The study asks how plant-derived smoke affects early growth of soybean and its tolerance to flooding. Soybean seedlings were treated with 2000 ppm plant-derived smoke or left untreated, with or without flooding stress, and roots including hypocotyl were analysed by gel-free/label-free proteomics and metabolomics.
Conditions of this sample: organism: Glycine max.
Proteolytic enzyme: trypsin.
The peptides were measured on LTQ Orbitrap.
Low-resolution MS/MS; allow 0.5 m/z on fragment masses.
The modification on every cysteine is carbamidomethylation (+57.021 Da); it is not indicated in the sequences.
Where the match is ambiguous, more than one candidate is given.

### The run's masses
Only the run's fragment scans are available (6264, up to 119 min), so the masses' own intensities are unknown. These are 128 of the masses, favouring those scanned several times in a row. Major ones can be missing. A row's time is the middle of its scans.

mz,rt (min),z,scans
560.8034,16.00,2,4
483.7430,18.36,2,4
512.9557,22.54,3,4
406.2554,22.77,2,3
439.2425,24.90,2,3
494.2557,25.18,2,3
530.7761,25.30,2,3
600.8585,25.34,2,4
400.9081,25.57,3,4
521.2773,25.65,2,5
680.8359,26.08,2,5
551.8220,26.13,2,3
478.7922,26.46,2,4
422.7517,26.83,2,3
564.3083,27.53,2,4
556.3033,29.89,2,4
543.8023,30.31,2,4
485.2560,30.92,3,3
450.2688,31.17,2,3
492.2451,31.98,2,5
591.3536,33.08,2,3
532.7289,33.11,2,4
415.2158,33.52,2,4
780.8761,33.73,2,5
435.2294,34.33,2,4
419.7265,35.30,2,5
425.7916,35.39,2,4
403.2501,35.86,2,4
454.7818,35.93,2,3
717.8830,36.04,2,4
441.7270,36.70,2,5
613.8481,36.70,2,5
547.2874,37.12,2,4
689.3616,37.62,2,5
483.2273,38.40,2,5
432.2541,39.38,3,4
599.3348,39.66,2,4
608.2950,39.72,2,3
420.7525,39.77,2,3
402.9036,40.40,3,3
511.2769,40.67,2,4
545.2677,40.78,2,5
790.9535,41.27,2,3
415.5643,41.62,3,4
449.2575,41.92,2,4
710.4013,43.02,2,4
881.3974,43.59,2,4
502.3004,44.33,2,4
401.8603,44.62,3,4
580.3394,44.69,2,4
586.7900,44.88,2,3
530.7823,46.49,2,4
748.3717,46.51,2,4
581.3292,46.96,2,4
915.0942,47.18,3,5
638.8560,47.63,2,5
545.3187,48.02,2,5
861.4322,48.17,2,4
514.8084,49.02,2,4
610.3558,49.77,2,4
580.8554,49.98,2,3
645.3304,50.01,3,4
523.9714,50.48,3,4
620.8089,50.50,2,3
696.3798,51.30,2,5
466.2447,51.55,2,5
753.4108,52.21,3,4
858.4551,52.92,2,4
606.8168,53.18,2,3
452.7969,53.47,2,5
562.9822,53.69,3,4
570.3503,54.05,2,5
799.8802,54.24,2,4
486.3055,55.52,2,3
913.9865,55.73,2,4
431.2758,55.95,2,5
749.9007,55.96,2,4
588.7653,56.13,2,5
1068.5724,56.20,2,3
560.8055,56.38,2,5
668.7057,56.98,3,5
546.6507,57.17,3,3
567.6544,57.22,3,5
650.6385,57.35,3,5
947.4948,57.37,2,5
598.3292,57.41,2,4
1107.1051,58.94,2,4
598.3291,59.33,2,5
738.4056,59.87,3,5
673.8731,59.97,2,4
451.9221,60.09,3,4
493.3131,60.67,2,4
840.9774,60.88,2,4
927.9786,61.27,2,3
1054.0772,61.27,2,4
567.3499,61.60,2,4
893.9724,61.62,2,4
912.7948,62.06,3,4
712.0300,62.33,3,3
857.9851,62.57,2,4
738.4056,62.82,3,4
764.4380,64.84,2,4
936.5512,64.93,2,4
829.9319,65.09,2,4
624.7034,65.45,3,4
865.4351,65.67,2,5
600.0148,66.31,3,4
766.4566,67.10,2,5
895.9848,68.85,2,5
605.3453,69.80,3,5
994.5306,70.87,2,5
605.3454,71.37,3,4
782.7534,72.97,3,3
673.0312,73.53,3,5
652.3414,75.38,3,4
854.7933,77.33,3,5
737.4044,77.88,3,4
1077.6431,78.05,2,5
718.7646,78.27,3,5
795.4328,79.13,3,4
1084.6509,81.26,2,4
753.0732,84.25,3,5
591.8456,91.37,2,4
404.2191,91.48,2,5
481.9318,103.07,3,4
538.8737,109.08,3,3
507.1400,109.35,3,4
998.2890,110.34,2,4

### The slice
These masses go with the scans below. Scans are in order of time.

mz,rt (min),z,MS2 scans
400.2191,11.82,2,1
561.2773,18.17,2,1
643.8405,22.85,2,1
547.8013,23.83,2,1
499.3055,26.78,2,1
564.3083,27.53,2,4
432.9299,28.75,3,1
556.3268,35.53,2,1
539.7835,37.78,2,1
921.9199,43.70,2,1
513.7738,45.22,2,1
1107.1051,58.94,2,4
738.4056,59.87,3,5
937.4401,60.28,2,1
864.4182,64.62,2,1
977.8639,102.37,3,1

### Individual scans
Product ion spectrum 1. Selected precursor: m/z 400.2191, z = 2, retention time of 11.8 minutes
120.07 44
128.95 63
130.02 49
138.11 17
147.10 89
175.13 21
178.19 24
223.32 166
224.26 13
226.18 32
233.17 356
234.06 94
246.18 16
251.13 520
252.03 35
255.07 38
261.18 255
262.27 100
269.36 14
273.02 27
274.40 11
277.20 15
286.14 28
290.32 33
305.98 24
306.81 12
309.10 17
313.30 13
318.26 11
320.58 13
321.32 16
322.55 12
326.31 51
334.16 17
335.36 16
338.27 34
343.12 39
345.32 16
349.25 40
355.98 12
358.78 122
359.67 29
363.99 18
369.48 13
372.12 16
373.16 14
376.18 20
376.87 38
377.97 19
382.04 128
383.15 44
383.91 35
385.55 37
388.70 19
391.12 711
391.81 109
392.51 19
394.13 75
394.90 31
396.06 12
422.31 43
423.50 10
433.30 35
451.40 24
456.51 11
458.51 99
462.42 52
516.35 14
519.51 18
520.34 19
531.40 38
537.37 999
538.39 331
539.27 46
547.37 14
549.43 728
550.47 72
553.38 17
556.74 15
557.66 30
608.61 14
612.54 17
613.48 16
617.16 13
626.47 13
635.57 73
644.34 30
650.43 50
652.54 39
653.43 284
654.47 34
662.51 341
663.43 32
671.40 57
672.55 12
Possible sequences: {"HLSLSDK": 0.99}
Labelled peaks: 549.43 = y(5) | 391.12 = prec-H2O++ | 251.13 = b(2) | 233.17 = b(2)-H2O | 662.51 = y(6) | 653.43 = b(6) | 223.32 = a(2) | 262.27 = y(2) | 147.10 = y(1) | 550.47 = y(5) isotope | 462.42 = y(4) | 349.25 = y(3) | 531.40 = y(5)-H2O | 433.30 = b(4)-H2O | 338.27 = b(3) | 654.47 = b(6) isotope | 663.43 = y(6) isotope | 451.40 = b(4)

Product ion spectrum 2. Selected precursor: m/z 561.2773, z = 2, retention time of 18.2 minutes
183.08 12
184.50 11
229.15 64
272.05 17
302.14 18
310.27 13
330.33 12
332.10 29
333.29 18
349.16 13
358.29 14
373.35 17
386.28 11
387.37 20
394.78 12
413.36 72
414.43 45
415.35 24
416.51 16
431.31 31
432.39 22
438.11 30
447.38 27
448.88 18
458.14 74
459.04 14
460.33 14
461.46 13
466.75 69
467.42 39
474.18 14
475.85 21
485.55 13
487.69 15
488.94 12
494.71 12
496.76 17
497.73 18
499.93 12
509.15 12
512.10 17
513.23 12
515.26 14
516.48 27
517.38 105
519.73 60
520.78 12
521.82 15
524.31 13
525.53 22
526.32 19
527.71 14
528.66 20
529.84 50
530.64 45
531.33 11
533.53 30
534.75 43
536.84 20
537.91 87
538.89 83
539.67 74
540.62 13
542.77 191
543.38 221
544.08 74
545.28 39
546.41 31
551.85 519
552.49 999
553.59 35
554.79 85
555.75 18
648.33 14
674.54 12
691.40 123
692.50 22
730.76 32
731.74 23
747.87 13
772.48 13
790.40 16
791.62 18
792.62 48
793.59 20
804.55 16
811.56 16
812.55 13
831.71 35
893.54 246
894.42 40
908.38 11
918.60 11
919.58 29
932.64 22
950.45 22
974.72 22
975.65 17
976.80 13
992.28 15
Possible sequences: {"VETTPFDGQK": 0.99}
Labelled peaks: 552.49 = prec-H2O++ | 893.54 = y(8) | 691.40 = y(6) | 413.36 = b(4)-H2O | 229.15 = b(2) | 894.42 = y(8) isotope | 431.31 = b(4) | 332.10 = y(3) | 692.50 = y(6) isotope

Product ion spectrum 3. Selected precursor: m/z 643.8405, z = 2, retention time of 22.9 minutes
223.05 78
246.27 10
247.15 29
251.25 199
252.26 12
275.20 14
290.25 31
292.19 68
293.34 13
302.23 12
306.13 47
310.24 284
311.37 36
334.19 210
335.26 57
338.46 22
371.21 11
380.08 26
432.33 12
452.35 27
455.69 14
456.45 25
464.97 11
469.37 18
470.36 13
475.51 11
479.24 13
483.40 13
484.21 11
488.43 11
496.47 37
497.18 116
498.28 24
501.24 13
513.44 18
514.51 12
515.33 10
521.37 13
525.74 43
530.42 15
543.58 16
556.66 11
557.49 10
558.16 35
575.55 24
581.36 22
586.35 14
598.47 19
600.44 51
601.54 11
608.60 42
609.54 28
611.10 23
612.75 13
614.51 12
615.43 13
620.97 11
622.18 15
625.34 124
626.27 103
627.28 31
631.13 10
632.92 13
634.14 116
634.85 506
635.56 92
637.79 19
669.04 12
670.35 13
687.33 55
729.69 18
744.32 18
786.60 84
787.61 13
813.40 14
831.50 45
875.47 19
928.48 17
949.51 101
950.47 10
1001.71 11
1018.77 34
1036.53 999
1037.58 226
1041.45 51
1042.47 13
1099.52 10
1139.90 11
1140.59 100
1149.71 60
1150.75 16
Possible sequences: {"HISYGEGSPLVK": 0.99}
Labelled peaks: 1036.53 = y(10) | 634.85 = prec-H2O++ | 310.24 = a(3) | 1037.58 = y(10) isotope | 251.25 = b(2) | 949.51 = y(9) | 1140.59 = b(11) | 786.60 = y(8) | 223.05 = a(2) | 1149.71 = y(11) | 687.33 = b(6) | 1041.45 = b(10) | 600.44 = y(6) | 831.50 = b(8) | 558.16 = b(5) | 456.45 = y(4) | 575.55 = y(11)++ | 1150.75 = y(11) isotope | 1042.47 = b(10) isotope | 787.61 = y(8) isotope | 601.54 = y(6) isotope | 950.47 = y(9) isotope

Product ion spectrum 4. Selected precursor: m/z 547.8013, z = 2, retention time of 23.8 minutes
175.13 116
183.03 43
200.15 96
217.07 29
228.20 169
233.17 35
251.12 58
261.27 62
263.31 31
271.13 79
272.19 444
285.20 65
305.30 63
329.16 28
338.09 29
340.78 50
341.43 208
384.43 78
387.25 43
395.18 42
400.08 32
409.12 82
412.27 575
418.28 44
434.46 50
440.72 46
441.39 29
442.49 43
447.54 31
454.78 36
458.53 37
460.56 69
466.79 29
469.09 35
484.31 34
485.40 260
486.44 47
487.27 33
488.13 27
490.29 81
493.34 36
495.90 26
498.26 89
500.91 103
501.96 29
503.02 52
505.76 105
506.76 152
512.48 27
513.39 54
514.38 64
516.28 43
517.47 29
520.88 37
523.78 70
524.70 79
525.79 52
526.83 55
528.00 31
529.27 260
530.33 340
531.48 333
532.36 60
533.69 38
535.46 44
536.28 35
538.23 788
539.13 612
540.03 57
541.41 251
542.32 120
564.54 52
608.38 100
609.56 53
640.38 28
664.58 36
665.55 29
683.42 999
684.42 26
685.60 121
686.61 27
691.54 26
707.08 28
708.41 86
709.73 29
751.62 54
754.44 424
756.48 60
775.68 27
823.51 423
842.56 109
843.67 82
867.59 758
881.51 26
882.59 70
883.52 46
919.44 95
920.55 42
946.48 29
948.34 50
Possible sequences: {"NILAPGAADPR": 0.99}
Labelled peaks: 683.42 = y(7) | 867.59 = y(9) | 412.27 = b(4) | 272.19 = y(2) | 754.44 = y(8) | 823.51 = b(9) | 529.27 = y(5) | 341.43 = b(3) | 228.20 = b(2) | 175.13 = y(1) | 200.15 = a(2) | 708.41 = b(8) | 387.25 = y(3) | 684.42 = y(7) isotope

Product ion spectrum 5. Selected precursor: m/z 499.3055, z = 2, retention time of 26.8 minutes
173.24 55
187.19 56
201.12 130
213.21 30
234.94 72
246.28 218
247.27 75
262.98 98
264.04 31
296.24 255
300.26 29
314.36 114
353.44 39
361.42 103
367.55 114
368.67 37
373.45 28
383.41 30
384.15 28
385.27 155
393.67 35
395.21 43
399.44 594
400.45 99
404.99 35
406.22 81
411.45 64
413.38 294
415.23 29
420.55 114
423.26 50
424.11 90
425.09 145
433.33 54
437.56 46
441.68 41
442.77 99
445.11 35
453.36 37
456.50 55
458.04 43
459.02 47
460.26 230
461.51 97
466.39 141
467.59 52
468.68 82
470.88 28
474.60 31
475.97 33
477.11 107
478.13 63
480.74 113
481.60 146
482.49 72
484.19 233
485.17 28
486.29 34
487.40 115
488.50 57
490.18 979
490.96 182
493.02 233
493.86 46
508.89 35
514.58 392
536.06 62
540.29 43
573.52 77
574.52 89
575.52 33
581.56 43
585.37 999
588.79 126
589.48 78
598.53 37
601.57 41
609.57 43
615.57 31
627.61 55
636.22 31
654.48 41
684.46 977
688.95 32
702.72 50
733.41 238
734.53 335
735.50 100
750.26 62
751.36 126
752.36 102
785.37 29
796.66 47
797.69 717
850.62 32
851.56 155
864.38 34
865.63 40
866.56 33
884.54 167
Possible sequences: {"ISIVANPGVK": 0.99}
Labelled peaks: 585.37 = y(6) | 490.18 = prec-H2O++ | 684.46 = y(7) | 797.69 = y(8) | 399.44 = y(8)++ | 514.58 = y(5) | 734.53 = b(8)-H2O | 413.38 = b(4) | 296.24 = b(3)-H2O | 246.28 = y(2) | 884.54 = y(9) | 385.27 = a(4) | 851.56 = b(9) | 466.39 = b(5)-H2O | 201.12 = b(2) | 314.36 = b(3) | 442.77 = y(9)++ | 173.24 = a(2)

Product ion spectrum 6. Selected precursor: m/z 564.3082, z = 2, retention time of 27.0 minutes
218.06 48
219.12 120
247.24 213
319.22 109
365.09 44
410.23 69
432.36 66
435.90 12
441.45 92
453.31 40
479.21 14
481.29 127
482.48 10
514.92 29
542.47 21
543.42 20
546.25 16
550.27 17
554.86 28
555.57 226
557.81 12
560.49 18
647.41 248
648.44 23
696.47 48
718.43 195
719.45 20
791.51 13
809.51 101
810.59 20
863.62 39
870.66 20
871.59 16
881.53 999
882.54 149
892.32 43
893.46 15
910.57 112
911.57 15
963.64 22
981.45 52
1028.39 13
Possible sequences: {"VFYASQITAK": 0.75, "VFYASQLTAK": 0.25}
Labelled peaks for the leading candidate: 881.53 = y(8) | 647.41 = y(6) | 555.57 = prec-H2O++ | 247.24 = b(2) | 718.43 = y(7) | 882.54 = y(8) isotope | 481.29 = b(4) | 219.12 = a(2) | 910.57 = b(8) | 319.22 = y(3) | 809.51 = b(7) | 441.45 = y(8)++ | 410.23 = b(3) | 432.36 = y(4) | 981.45 = b(9) | 696.47 = b(6) | 218.06 = y(2) | 453.31 = a(4) | 863.62 = y(8)-H2O | 514.92 = y(9)++ | 648.44 = y(6) isotope | 963.64 = b(9)-H2O | 542.47 = y(5)-H2O | 719.45 = y(7) isotope | 810.59 = b(7) isotope | 550.27 = b(5)-H2O | 911.57 = b(8) isotope | 482.48 = b(4) isotope

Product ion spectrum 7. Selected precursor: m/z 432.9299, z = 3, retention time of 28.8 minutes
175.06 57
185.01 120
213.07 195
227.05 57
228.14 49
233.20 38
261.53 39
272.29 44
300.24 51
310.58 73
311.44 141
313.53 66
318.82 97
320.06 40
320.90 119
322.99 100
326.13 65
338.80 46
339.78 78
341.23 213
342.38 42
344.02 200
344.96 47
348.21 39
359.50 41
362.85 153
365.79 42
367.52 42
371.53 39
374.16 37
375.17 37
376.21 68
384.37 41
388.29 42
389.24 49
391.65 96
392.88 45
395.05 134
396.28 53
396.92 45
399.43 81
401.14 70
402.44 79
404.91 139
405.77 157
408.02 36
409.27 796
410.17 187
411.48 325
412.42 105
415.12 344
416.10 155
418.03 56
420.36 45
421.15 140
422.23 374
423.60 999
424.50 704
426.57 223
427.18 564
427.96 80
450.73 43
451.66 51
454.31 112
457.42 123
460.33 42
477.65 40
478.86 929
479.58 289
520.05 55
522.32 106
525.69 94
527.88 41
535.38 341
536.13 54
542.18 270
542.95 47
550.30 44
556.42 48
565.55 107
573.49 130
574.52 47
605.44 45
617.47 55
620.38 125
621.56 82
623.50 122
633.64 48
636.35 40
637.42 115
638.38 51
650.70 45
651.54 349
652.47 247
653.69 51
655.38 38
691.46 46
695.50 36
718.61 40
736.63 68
Possible sequences: {"GGLILNRPTISR": 0.50, "GGLILNRPTLSR": 0.50}
Labelled peaks for the leading candidate: 478.86 = y(8)++ | 427.18 = prec-H2O+++ | 422.23 = y(7)++ | 535.38 = y(9)++ | 411.48 = b(8)++ | 341.23 = b(4) | 362.85 = b(7)++ | 573.49 = y(5) | 620.38 = y(11)++ | 454.31 = b(5) | 175.06 = y(1) | 574.52 = y(5) isotope

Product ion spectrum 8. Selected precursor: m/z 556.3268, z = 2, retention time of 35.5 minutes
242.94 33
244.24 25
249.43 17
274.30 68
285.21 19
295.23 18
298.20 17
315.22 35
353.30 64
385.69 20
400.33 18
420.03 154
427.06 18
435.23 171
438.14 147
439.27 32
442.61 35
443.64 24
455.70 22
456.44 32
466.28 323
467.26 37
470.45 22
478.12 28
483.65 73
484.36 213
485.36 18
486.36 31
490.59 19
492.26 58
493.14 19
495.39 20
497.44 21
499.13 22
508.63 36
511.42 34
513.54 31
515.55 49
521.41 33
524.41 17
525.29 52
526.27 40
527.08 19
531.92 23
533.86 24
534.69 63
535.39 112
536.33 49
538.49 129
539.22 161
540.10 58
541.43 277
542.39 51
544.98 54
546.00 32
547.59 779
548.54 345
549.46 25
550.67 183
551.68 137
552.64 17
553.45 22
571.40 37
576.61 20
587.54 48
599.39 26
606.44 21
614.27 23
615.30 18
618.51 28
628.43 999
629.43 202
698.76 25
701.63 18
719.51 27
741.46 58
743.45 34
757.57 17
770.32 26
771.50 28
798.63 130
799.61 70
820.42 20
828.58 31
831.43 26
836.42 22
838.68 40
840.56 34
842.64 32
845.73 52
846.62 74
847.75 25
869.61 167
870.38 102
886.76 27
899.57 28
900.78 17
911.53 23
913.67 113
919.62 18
Possible sequences: {"ELAGISPGLVR": 0.99}
Labelled peaks: 628.43 = y(6) | 547.59 = prec-H2O++ | 466.28 = b(5)-H2O | 541.43 = y(5) | 484.36 = b(5) | 629.43 = y(6) isotope | 435.23 = y(9)++ | 869.61 = y(9) | 798.63 = y(8) | 799.61 = y(8) isotope | 274.30 = y(2) | 353.30 = b(4)-H2O | 741.46 = y(7) | 542.39 = y(5) isotope | 467.26 = b(5)-H2O isotope | 571.40 = b(6) | 553.45 = b(6)-H2O | 485.36 = b(5) isotope

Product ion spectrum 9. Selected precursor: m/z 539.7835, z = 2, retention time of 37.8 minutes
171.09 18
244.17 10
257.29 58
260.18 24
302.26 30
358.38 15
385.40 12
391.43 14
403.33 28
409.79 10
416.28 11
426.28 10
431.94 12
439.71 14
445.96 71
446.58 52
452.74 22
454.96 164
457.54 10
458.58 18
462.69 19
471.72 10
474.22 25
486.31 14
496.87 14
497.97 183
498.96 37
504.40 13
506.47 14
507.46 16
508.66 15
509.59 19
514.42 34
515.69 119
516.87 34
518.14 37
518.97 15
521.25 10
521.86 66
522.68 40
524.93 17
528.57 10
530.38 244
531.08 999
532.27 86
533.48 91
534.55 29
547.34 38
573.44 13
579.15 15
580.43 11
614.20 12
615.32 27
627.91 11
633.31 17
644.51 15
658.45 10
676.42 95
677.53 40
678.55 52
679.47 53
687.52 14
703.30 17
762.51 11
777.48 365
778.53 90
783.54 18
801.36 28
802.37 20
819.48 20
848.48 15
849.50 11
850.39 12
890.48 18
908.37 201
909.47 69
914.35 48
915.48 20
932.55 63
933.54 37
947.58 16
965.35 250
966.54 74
Possible sequences: {"IGMTETWLK": 0.99}
Labelled peaks: 531.08 = prec-H2O++ | 777.48 = y(6) | 965.35 = y(8) | 530.38 = y(4)-NH3 | 908.37 = y(7) | 454.96 = y(7)++ | 676.42 = y(5) | 778.53 = y(6) isotope | 966.54 = y(8) isotope | 909.47 = y(7) isotope | 932.55 = b(8) | 914.35 = b(8)-H2O | 677.53 = y(5) isotope | 547.34 = y(4) | 933.54 = b(8) isotope | 514.42 = b(5)-H2O | 302.26 = b(3) | 801.36 = b(7)-H2O | 403.33 = b(4) | 615.32 = b(6)-H2O | 260.18 = y(2) | 915.48 = b(8)-H2O isotope

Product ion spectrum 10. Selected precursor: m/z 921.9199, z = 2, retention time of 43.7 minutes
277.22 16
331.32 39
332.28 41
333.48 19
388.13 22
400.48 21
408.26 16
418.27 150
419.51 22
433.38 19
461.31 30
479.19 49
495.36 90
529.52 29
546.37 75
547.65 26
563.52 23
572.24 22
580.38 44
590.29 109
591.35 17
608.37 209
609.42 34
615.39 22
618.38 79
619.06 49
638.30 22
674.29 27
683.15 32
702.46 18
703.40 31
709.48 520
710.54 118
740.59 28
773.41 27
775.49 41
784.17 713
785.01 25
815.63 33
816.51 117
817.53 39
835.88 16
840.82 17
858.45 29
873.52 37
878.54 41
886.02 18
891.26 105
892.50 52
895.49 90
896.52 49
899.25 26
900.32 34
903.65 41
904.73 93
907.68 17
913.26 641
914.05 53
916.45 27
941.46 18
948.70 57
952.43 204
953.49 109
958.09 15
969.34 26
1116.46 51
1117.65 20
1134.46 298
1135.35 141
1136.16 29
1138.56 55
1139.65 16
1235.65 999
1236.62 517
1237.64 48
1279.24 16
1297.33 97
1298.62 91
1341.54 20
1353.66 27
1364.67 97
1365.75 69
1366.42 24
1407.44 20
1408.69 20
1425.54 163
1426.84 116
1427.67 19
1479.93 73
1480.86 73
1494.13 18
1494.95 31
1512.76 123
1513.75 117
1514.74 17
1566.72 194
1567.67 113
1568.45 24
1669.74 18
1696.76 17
Possible sequences: {"YISDEPWGWYQSPSK": 0.99}
Labelled peaks: 1235.65 = y(10) | 784.17 = y(13)++ | 913.26 = prec-H2O++ | 709.48 = y(6) | 1236.62 = y(10) isotope | 1134.46 = b(9) | 608.37 = b(5) | 952.43 = y(8) | 1566.72 = y(13) | 1425.54 = b(11) | 418.27 = y(4) | 1135.35 = b(9) isotope | 1512.76 = b(12) | 710.54 = y(6) isotope | 1513.75 = b(12) isotope | 1567.67 = y(13) isotope | 590.29 = b(5)-H2O | 953.49 = y(8) isotope | 891.26 = b(7) | 1364.67 = y(11) | 895.49 = y(7) | 618.38 = y(10)++ | 546.37 = y(5) | 1365.75 = y(11) isotope | 1138.56 = y(9) | 1116.46 = b(9)-H2O | 896.52 = y(7) isotope | 479.19 = b(4) | 580.38 = a(5) | 878.54 = y(7)-NH3 | 331.32 = y(3) | 873.52 = b(7)-H2O | 609.42 = b(5) isotope | 461.31 = b(4)-H2O | 740.59 = y(12)++ | 1117.65 = b(9)-H2O isotope | 1408.69 = b(11)-NH3 | 1696.76 = b(14) | 591.35 = b(5)-H2O isotope | 1139.65 = y(9) isotope | 277.22 = b(2)

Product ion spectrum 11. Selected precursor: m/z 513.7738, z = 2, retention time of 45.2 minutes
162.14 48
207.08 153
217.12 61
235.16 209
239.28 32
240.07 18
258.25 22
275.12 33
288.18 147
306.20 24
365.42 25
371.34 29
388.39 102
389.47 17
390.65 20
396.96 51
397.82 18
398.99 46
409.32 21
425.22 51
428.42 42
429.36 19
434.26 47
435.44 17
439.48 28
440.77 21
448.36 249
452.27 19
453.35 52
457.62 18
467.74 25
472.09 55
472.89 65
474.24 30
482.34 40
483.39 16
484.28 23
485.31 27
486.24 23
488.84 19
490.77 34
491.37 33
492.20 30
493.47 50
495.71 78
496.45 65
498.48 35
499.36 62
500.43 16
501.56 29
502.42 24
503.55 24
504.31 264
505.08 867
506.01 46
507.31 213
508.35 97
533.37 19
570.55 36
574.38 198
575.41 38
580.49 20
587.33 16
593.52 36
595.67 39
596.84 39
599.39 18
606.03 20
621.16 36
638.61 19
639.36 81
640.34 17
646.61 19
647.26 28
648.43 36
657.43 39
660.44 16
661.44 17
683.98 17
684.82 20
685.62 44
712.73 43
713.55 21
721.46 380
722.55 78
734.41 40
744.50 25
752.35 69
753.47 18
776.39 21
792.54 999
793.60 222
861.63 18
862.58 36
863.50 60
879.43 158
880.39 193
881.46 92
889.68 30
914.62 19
Possible sequences: {"FSAFWLQK": 0.99}
Labelled peaks: 792.54 = y(6) | 505.08 = prec-H2O++ | 721.46 = y(5) | 793.60 = y(6) isotope | 235.16 = b(2) | 574.38 = y(4) | 880.39 = b(7) | 879.43 = y(7) | 207.08 = a(2) | 288.18 = b(3)-H2O | 388.39 = y(3) | 881.46 = b(7) isotope | 639.36 = b(5) | 722.55 = y(5) isotope | 752.35 = b(6) | 217.12 = b(2)-H2O | 863.50 = b(7)-NH3 | 453.35 = b(4) | 734.41 = b(6)-H2O | 575.41 = y(4) isotope | 275.12 = y(2) | 306.20 = b(3) | 753.47 = b(6) isotope | 389.47 = y(3) isotope | 640.34 = b(5) isotope

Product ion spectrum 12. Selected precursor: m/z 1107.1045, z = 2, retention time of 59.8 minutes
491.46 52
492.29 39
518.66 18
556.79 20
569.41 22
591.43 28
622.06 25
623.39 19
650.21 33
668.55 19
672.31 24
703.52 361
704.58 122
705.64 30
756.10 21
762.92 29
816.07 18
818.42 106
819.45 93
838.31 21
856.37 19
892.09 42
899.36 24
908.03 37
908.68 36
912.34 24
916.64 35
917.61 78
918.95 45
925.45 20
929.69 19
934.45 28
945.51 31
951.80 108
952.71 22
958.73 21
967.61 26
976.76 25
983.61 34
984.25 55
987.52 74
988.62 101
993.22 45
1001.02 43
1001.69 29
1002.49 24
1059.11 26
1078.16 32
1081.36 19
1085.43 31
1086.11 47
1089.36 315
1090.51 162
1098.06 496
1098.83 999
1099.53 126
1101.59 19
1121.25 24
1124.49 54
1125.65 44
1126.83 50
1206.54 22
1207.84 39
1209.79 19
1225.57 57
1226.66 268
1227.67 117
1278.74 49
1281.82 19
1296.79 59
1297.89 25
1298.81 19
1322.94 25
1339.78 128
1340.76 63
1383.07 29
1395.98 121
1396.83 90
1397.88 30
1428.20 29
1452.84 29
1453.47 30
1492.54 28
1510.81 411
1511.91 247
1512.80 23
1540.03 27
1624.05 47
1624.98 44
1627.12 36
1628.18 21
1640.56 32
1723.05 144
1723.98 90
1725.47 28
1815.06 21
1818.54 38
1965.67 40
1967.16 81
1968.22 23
Possible sequences: {"LVVSTSSSLLHTAVDLVNETK": 0.99}
Labelled peaks: 1098.06 = prec-H2O++ | 1510.81 = b(15) | 703.52 = y(6) | 1089.36 = y(10) | 1226.66 = y(11) | 1511.91 = b(15) isotope | 1090.51 = y(10) isotope | 1723.05 = b(17) | 1339.78 = y(12) | 704.58 = y(6) isotope | 1395.98 = b(14) | 1227.67 = y(11) isotope | 951.80 = y(18)++ | 818.42 = y(7) | 988.62 = y(9) | 1396.83 = b(14) isotope | 1723.98 = b(17) isotope | 917.61 = y(8) | 987.52 = b(10) | 1340.76 = y(12) isotope | 1296.79 = b(13) | 491.46 = y(4) | 1278.74 = b(13)-H2O | 1624.05 = b(16) | 1624.98 = b(16) isotope | 1207.84 = b(12)-H2O | 1452.84 = y(13) | 1540.03 = y(14) | 1297.89 = b(13) isotope | 569.41 = b(6)-H2O | 1815.06 = y(17)

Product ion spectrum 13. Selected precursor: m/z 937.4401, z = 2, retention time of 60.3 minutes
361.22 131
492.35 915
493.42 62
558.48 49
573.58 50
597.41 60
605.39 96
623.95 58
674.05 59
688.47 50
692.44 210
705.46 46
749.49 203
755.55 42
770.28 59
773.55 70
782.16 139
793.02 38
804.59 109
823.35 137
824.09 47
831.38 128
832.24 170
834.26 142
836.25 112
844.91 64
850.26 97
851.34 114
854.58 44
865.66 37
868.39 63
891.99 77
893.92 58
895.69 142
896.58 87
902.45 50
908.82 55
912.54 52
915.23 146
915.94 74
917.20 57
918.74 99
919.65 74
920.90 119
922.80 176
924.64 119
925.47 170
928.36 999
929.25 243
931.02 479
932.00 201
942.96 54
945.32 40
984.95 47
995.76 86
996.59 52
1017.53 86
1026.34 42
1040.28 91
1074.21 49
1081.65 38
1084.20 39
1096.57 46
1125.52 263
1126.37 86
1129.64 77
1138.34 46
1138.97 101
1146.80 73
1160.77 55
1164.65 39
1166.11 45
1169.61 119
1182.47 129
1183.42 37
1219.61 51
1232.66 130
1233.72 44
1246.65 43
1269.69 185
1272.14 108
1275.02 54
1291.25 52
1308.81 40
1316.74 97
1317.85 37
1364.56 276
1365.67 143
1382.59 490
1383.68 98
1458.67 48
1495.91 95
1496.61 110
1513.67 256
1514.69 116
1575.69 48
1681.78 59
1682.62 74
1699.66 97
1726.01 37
Possible sequences: {"NAICVFEQYGSIMWR": 0.99}
Labelled peaks: 928.36 = prec-H2O++ | 492.35 = y(3) | 1382.59 = b(12) | 1364.56 = b(12)-H2O | 1125.52 = b(9) | 1513.67 = b(13) | 692.44 = y(5) | 749.49 = y(6) | 1269.69 = b(11) | 834.26 = b(7) | 361.22 = y(2) | 1182.47 = b(10) | 1169.61 = y(9) | 1514.69 = b(13) isotope | 1496.61 = b(13)-NH3 | 1383.68 = b(12) isotope | 1699.66 = b(14) | 1316.74 = y(10) | 605.39 = y(4) | 1040.28 = y(8) | 1126.37 = b(9) isotope | 1682.62 = b(14)-NH3 | 844.91 = y(13)++ | 493.42 = y(3) isotope | 1681.78 = b(14)-H2O | 912.54 = y(7) | 688.47 = b(6)-NH3 | 558.48 = b(5) | 1575.69 = y(12) | 705.46 = b(6) | 945.32 = b(8)-NH3 | 1164.65 = b(10)-H2O | 1183.42 = b(10) isotope | 1317.85 = y(10) isotope

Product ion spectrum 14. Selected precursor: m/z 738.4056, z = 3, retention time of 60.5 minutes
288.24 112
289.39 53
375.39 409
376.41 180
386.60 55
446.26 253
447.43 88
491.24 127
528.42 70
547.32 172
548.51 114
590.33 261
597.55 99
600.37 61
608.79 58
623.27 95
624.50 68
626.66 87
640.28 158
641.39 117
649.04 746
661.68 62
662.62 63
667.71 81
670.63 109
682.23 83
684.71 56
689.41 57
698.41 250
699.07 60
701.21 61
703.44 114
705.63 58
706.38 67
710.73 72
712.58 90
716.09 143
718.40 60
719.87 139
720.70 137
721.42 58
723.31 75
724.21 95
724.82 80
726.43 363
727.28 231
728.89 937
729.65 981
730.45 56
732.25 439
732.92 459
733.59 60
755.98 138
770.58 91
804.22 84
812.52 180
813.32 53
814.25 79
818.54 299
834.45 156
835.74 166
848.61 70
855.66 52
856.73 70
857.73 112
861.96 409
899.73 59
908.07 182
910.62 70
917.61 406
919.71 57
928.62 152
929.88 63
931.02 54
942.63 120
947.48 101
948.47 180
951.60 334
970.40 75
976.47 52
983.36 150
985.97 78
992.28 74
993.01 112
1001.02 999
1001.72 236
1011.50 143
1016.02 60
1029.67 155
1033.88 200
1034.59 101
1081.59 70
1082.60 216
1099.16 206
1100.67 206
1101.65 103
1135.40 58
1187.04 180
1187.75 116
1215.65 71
The same neutral mass as scan 12, in a different charge state. The peaks in common include that scan's y(4), y(6), y(7), y(8) and y(18)++.
Possible sequences: {"LVVSTSSSLLHTAVDLVNETK": 0.99}
Labelled peaks: 1001.02 = y(19)++ | 649.04 = b(13)++ | 861.96 = b(17)++ | 917.61 = y(8) | 951.60 = y(18)++ | 818.54 = y(7) | 590.33 = y(5) | 698.41 = b(14)++ | 908.07 = y(17)++ | 812.52 = b(16)++ | 755.98 = b(15)++ | 491.24 = y(4) | 703.44 = y(6) | 857.73 = y(16)++ | 670.63 = y(12)++ | 770.58 = y(14)++ | 814.25 = y(15)++

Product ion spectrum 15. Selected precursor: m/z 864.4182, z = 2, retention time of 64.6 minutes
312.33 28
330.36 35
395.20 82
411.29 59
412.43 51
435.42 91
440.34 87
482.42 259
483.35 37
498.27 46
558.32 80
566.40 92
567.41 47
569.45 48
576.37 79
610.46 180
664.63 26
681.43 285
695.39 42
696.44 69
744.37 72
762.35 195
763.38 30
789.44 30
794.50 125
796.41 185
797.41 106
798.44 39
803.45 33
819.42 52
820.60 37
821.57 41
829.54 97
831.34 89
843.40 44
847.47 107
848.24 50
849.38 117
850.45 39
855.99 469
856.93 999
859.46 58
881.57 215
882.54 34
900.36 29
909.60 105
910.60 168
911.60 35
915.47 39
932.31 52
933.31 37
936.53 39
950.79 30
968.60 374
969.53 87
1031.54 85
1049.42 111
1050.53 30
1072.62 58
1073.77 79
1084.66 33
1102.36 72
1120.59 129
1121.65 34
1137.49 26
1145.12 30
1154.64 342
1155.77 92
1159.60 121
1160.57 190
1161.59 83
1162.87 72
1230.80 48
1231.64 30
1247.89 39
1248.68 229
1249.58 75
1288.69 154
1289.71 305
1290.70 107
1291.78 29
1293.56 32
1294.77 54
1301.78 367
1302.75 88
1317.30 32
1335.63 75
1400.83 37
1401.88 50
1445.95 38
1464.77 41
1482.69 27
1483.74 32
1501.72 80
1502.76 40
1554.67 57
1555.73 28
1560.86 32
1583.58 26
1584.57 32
Possible sequences: {"APDGVESYITEMFLR": 0.90}
Labelled peaks: 796.41 = y(6) | 1288.69 = y(10) | 1159.60 = y(9) | 797.41 = y(6) isotope | 909.60 = y(7) | 566.40 = y(4) | 435.42 = y(3) | 440.34 = b(5) | 1072.62 = y(8) | 819.42 = b(8) | 569.45 = b(6) | 695.39 = y(5) | 1293.56 = b(12)

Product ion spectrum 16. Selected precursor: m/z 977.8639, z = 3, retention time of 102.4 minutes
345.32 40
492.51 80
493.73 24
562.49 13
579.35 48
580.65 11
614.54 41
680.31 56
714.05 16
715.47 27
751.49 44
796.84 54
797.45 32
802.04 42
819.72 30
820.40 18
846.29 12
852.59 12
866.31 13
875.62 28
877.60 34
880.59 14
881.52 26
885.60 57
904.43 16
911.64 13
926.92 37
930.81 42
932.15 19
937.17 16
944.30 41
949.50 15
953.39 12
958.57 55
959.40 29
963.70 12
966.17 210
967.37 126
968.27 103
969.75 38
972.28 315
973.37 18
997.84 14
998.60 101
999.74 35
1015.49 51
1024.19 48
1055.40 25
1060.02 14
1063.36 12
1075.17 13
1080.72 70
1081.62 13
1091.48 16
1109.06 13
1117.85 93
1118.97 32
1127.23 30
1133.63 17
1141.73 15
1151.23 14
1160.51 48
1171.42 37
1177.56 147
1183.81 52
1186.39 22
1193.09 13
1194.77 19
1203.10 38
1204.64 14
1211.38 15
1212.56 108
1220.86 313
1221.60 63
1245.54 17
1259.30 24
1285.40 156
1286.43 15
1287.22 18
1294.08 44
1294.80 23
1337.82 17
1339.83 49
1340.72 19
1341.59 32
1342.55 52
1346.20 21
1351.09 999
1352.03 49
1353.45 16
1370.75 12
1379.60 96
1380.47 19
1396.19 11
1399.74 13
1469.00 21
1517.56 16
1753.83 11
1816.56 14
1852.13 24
Possible sequences: {"GGVIDTATGILGQGVSLVGGVIDTATSFLGR": 0.99}
Labelled peaks: 1351.09 = b(29)++ | 972.28 = prec-H2O+++ | 1220.86 = b(27)++ | 1285.40 = b(28)-H2O++ | 1177.56 = b(26)++ | 1212.56 = b(27)-NH3++ or a(14) | 998.60 = b(11) | 1379.60 = b(30)++ | 1117.85 = b(25)-H2O++ | 492.51 = y(4) | 885.60 = b(10) | 680.31 = y(6) | 1183.81 = b(13) | 1339.83 = b(15) | 1024.19 = y(21)++ | 579.35 = y(5) | 751.49 = y(7) | 614.54 = b(7) | 345.32 = y(3) | 926.92 = b(21)++ | 999.74 = b(11) isotope | 715.47 = b(8) | 1852.13 = b(21) | 1186.39 = y(25)-H2O++ | 1340.72 = b(15) isotope

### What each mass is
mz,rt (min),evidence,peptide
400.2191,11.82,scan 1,HLSLSDK
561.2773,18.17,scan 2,VETTPFDGQK
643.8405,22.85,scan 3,HISYGEGSPLVK
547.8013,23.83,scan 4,NILAPGAADPR
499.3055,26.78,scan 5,ISIVANPGVK
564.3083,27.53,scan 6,VFYASQITAK (I or L uncertain)
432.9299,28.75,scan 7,GGLILNRPTISR (I or L uncertain)
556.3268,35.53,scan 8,ELAGISPGLVR
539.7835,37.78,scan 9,IGMTETWLK
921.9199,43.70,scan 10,YISDEPWGWYQSPSK
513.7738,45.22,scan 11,FSAFWLQK
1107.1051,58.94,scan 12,LVVSTSSSLLHTAVDLVNETK
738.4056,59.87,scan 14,LVVSTSSSLLHTAVDLVNETK
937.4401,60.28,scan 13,NAICVFEQYGSIMWR
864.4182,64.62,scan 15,APDGVESYITEMFLR
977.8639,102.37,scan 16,GGVIDTATGILGQGVSLVGGVIDTATSFLGR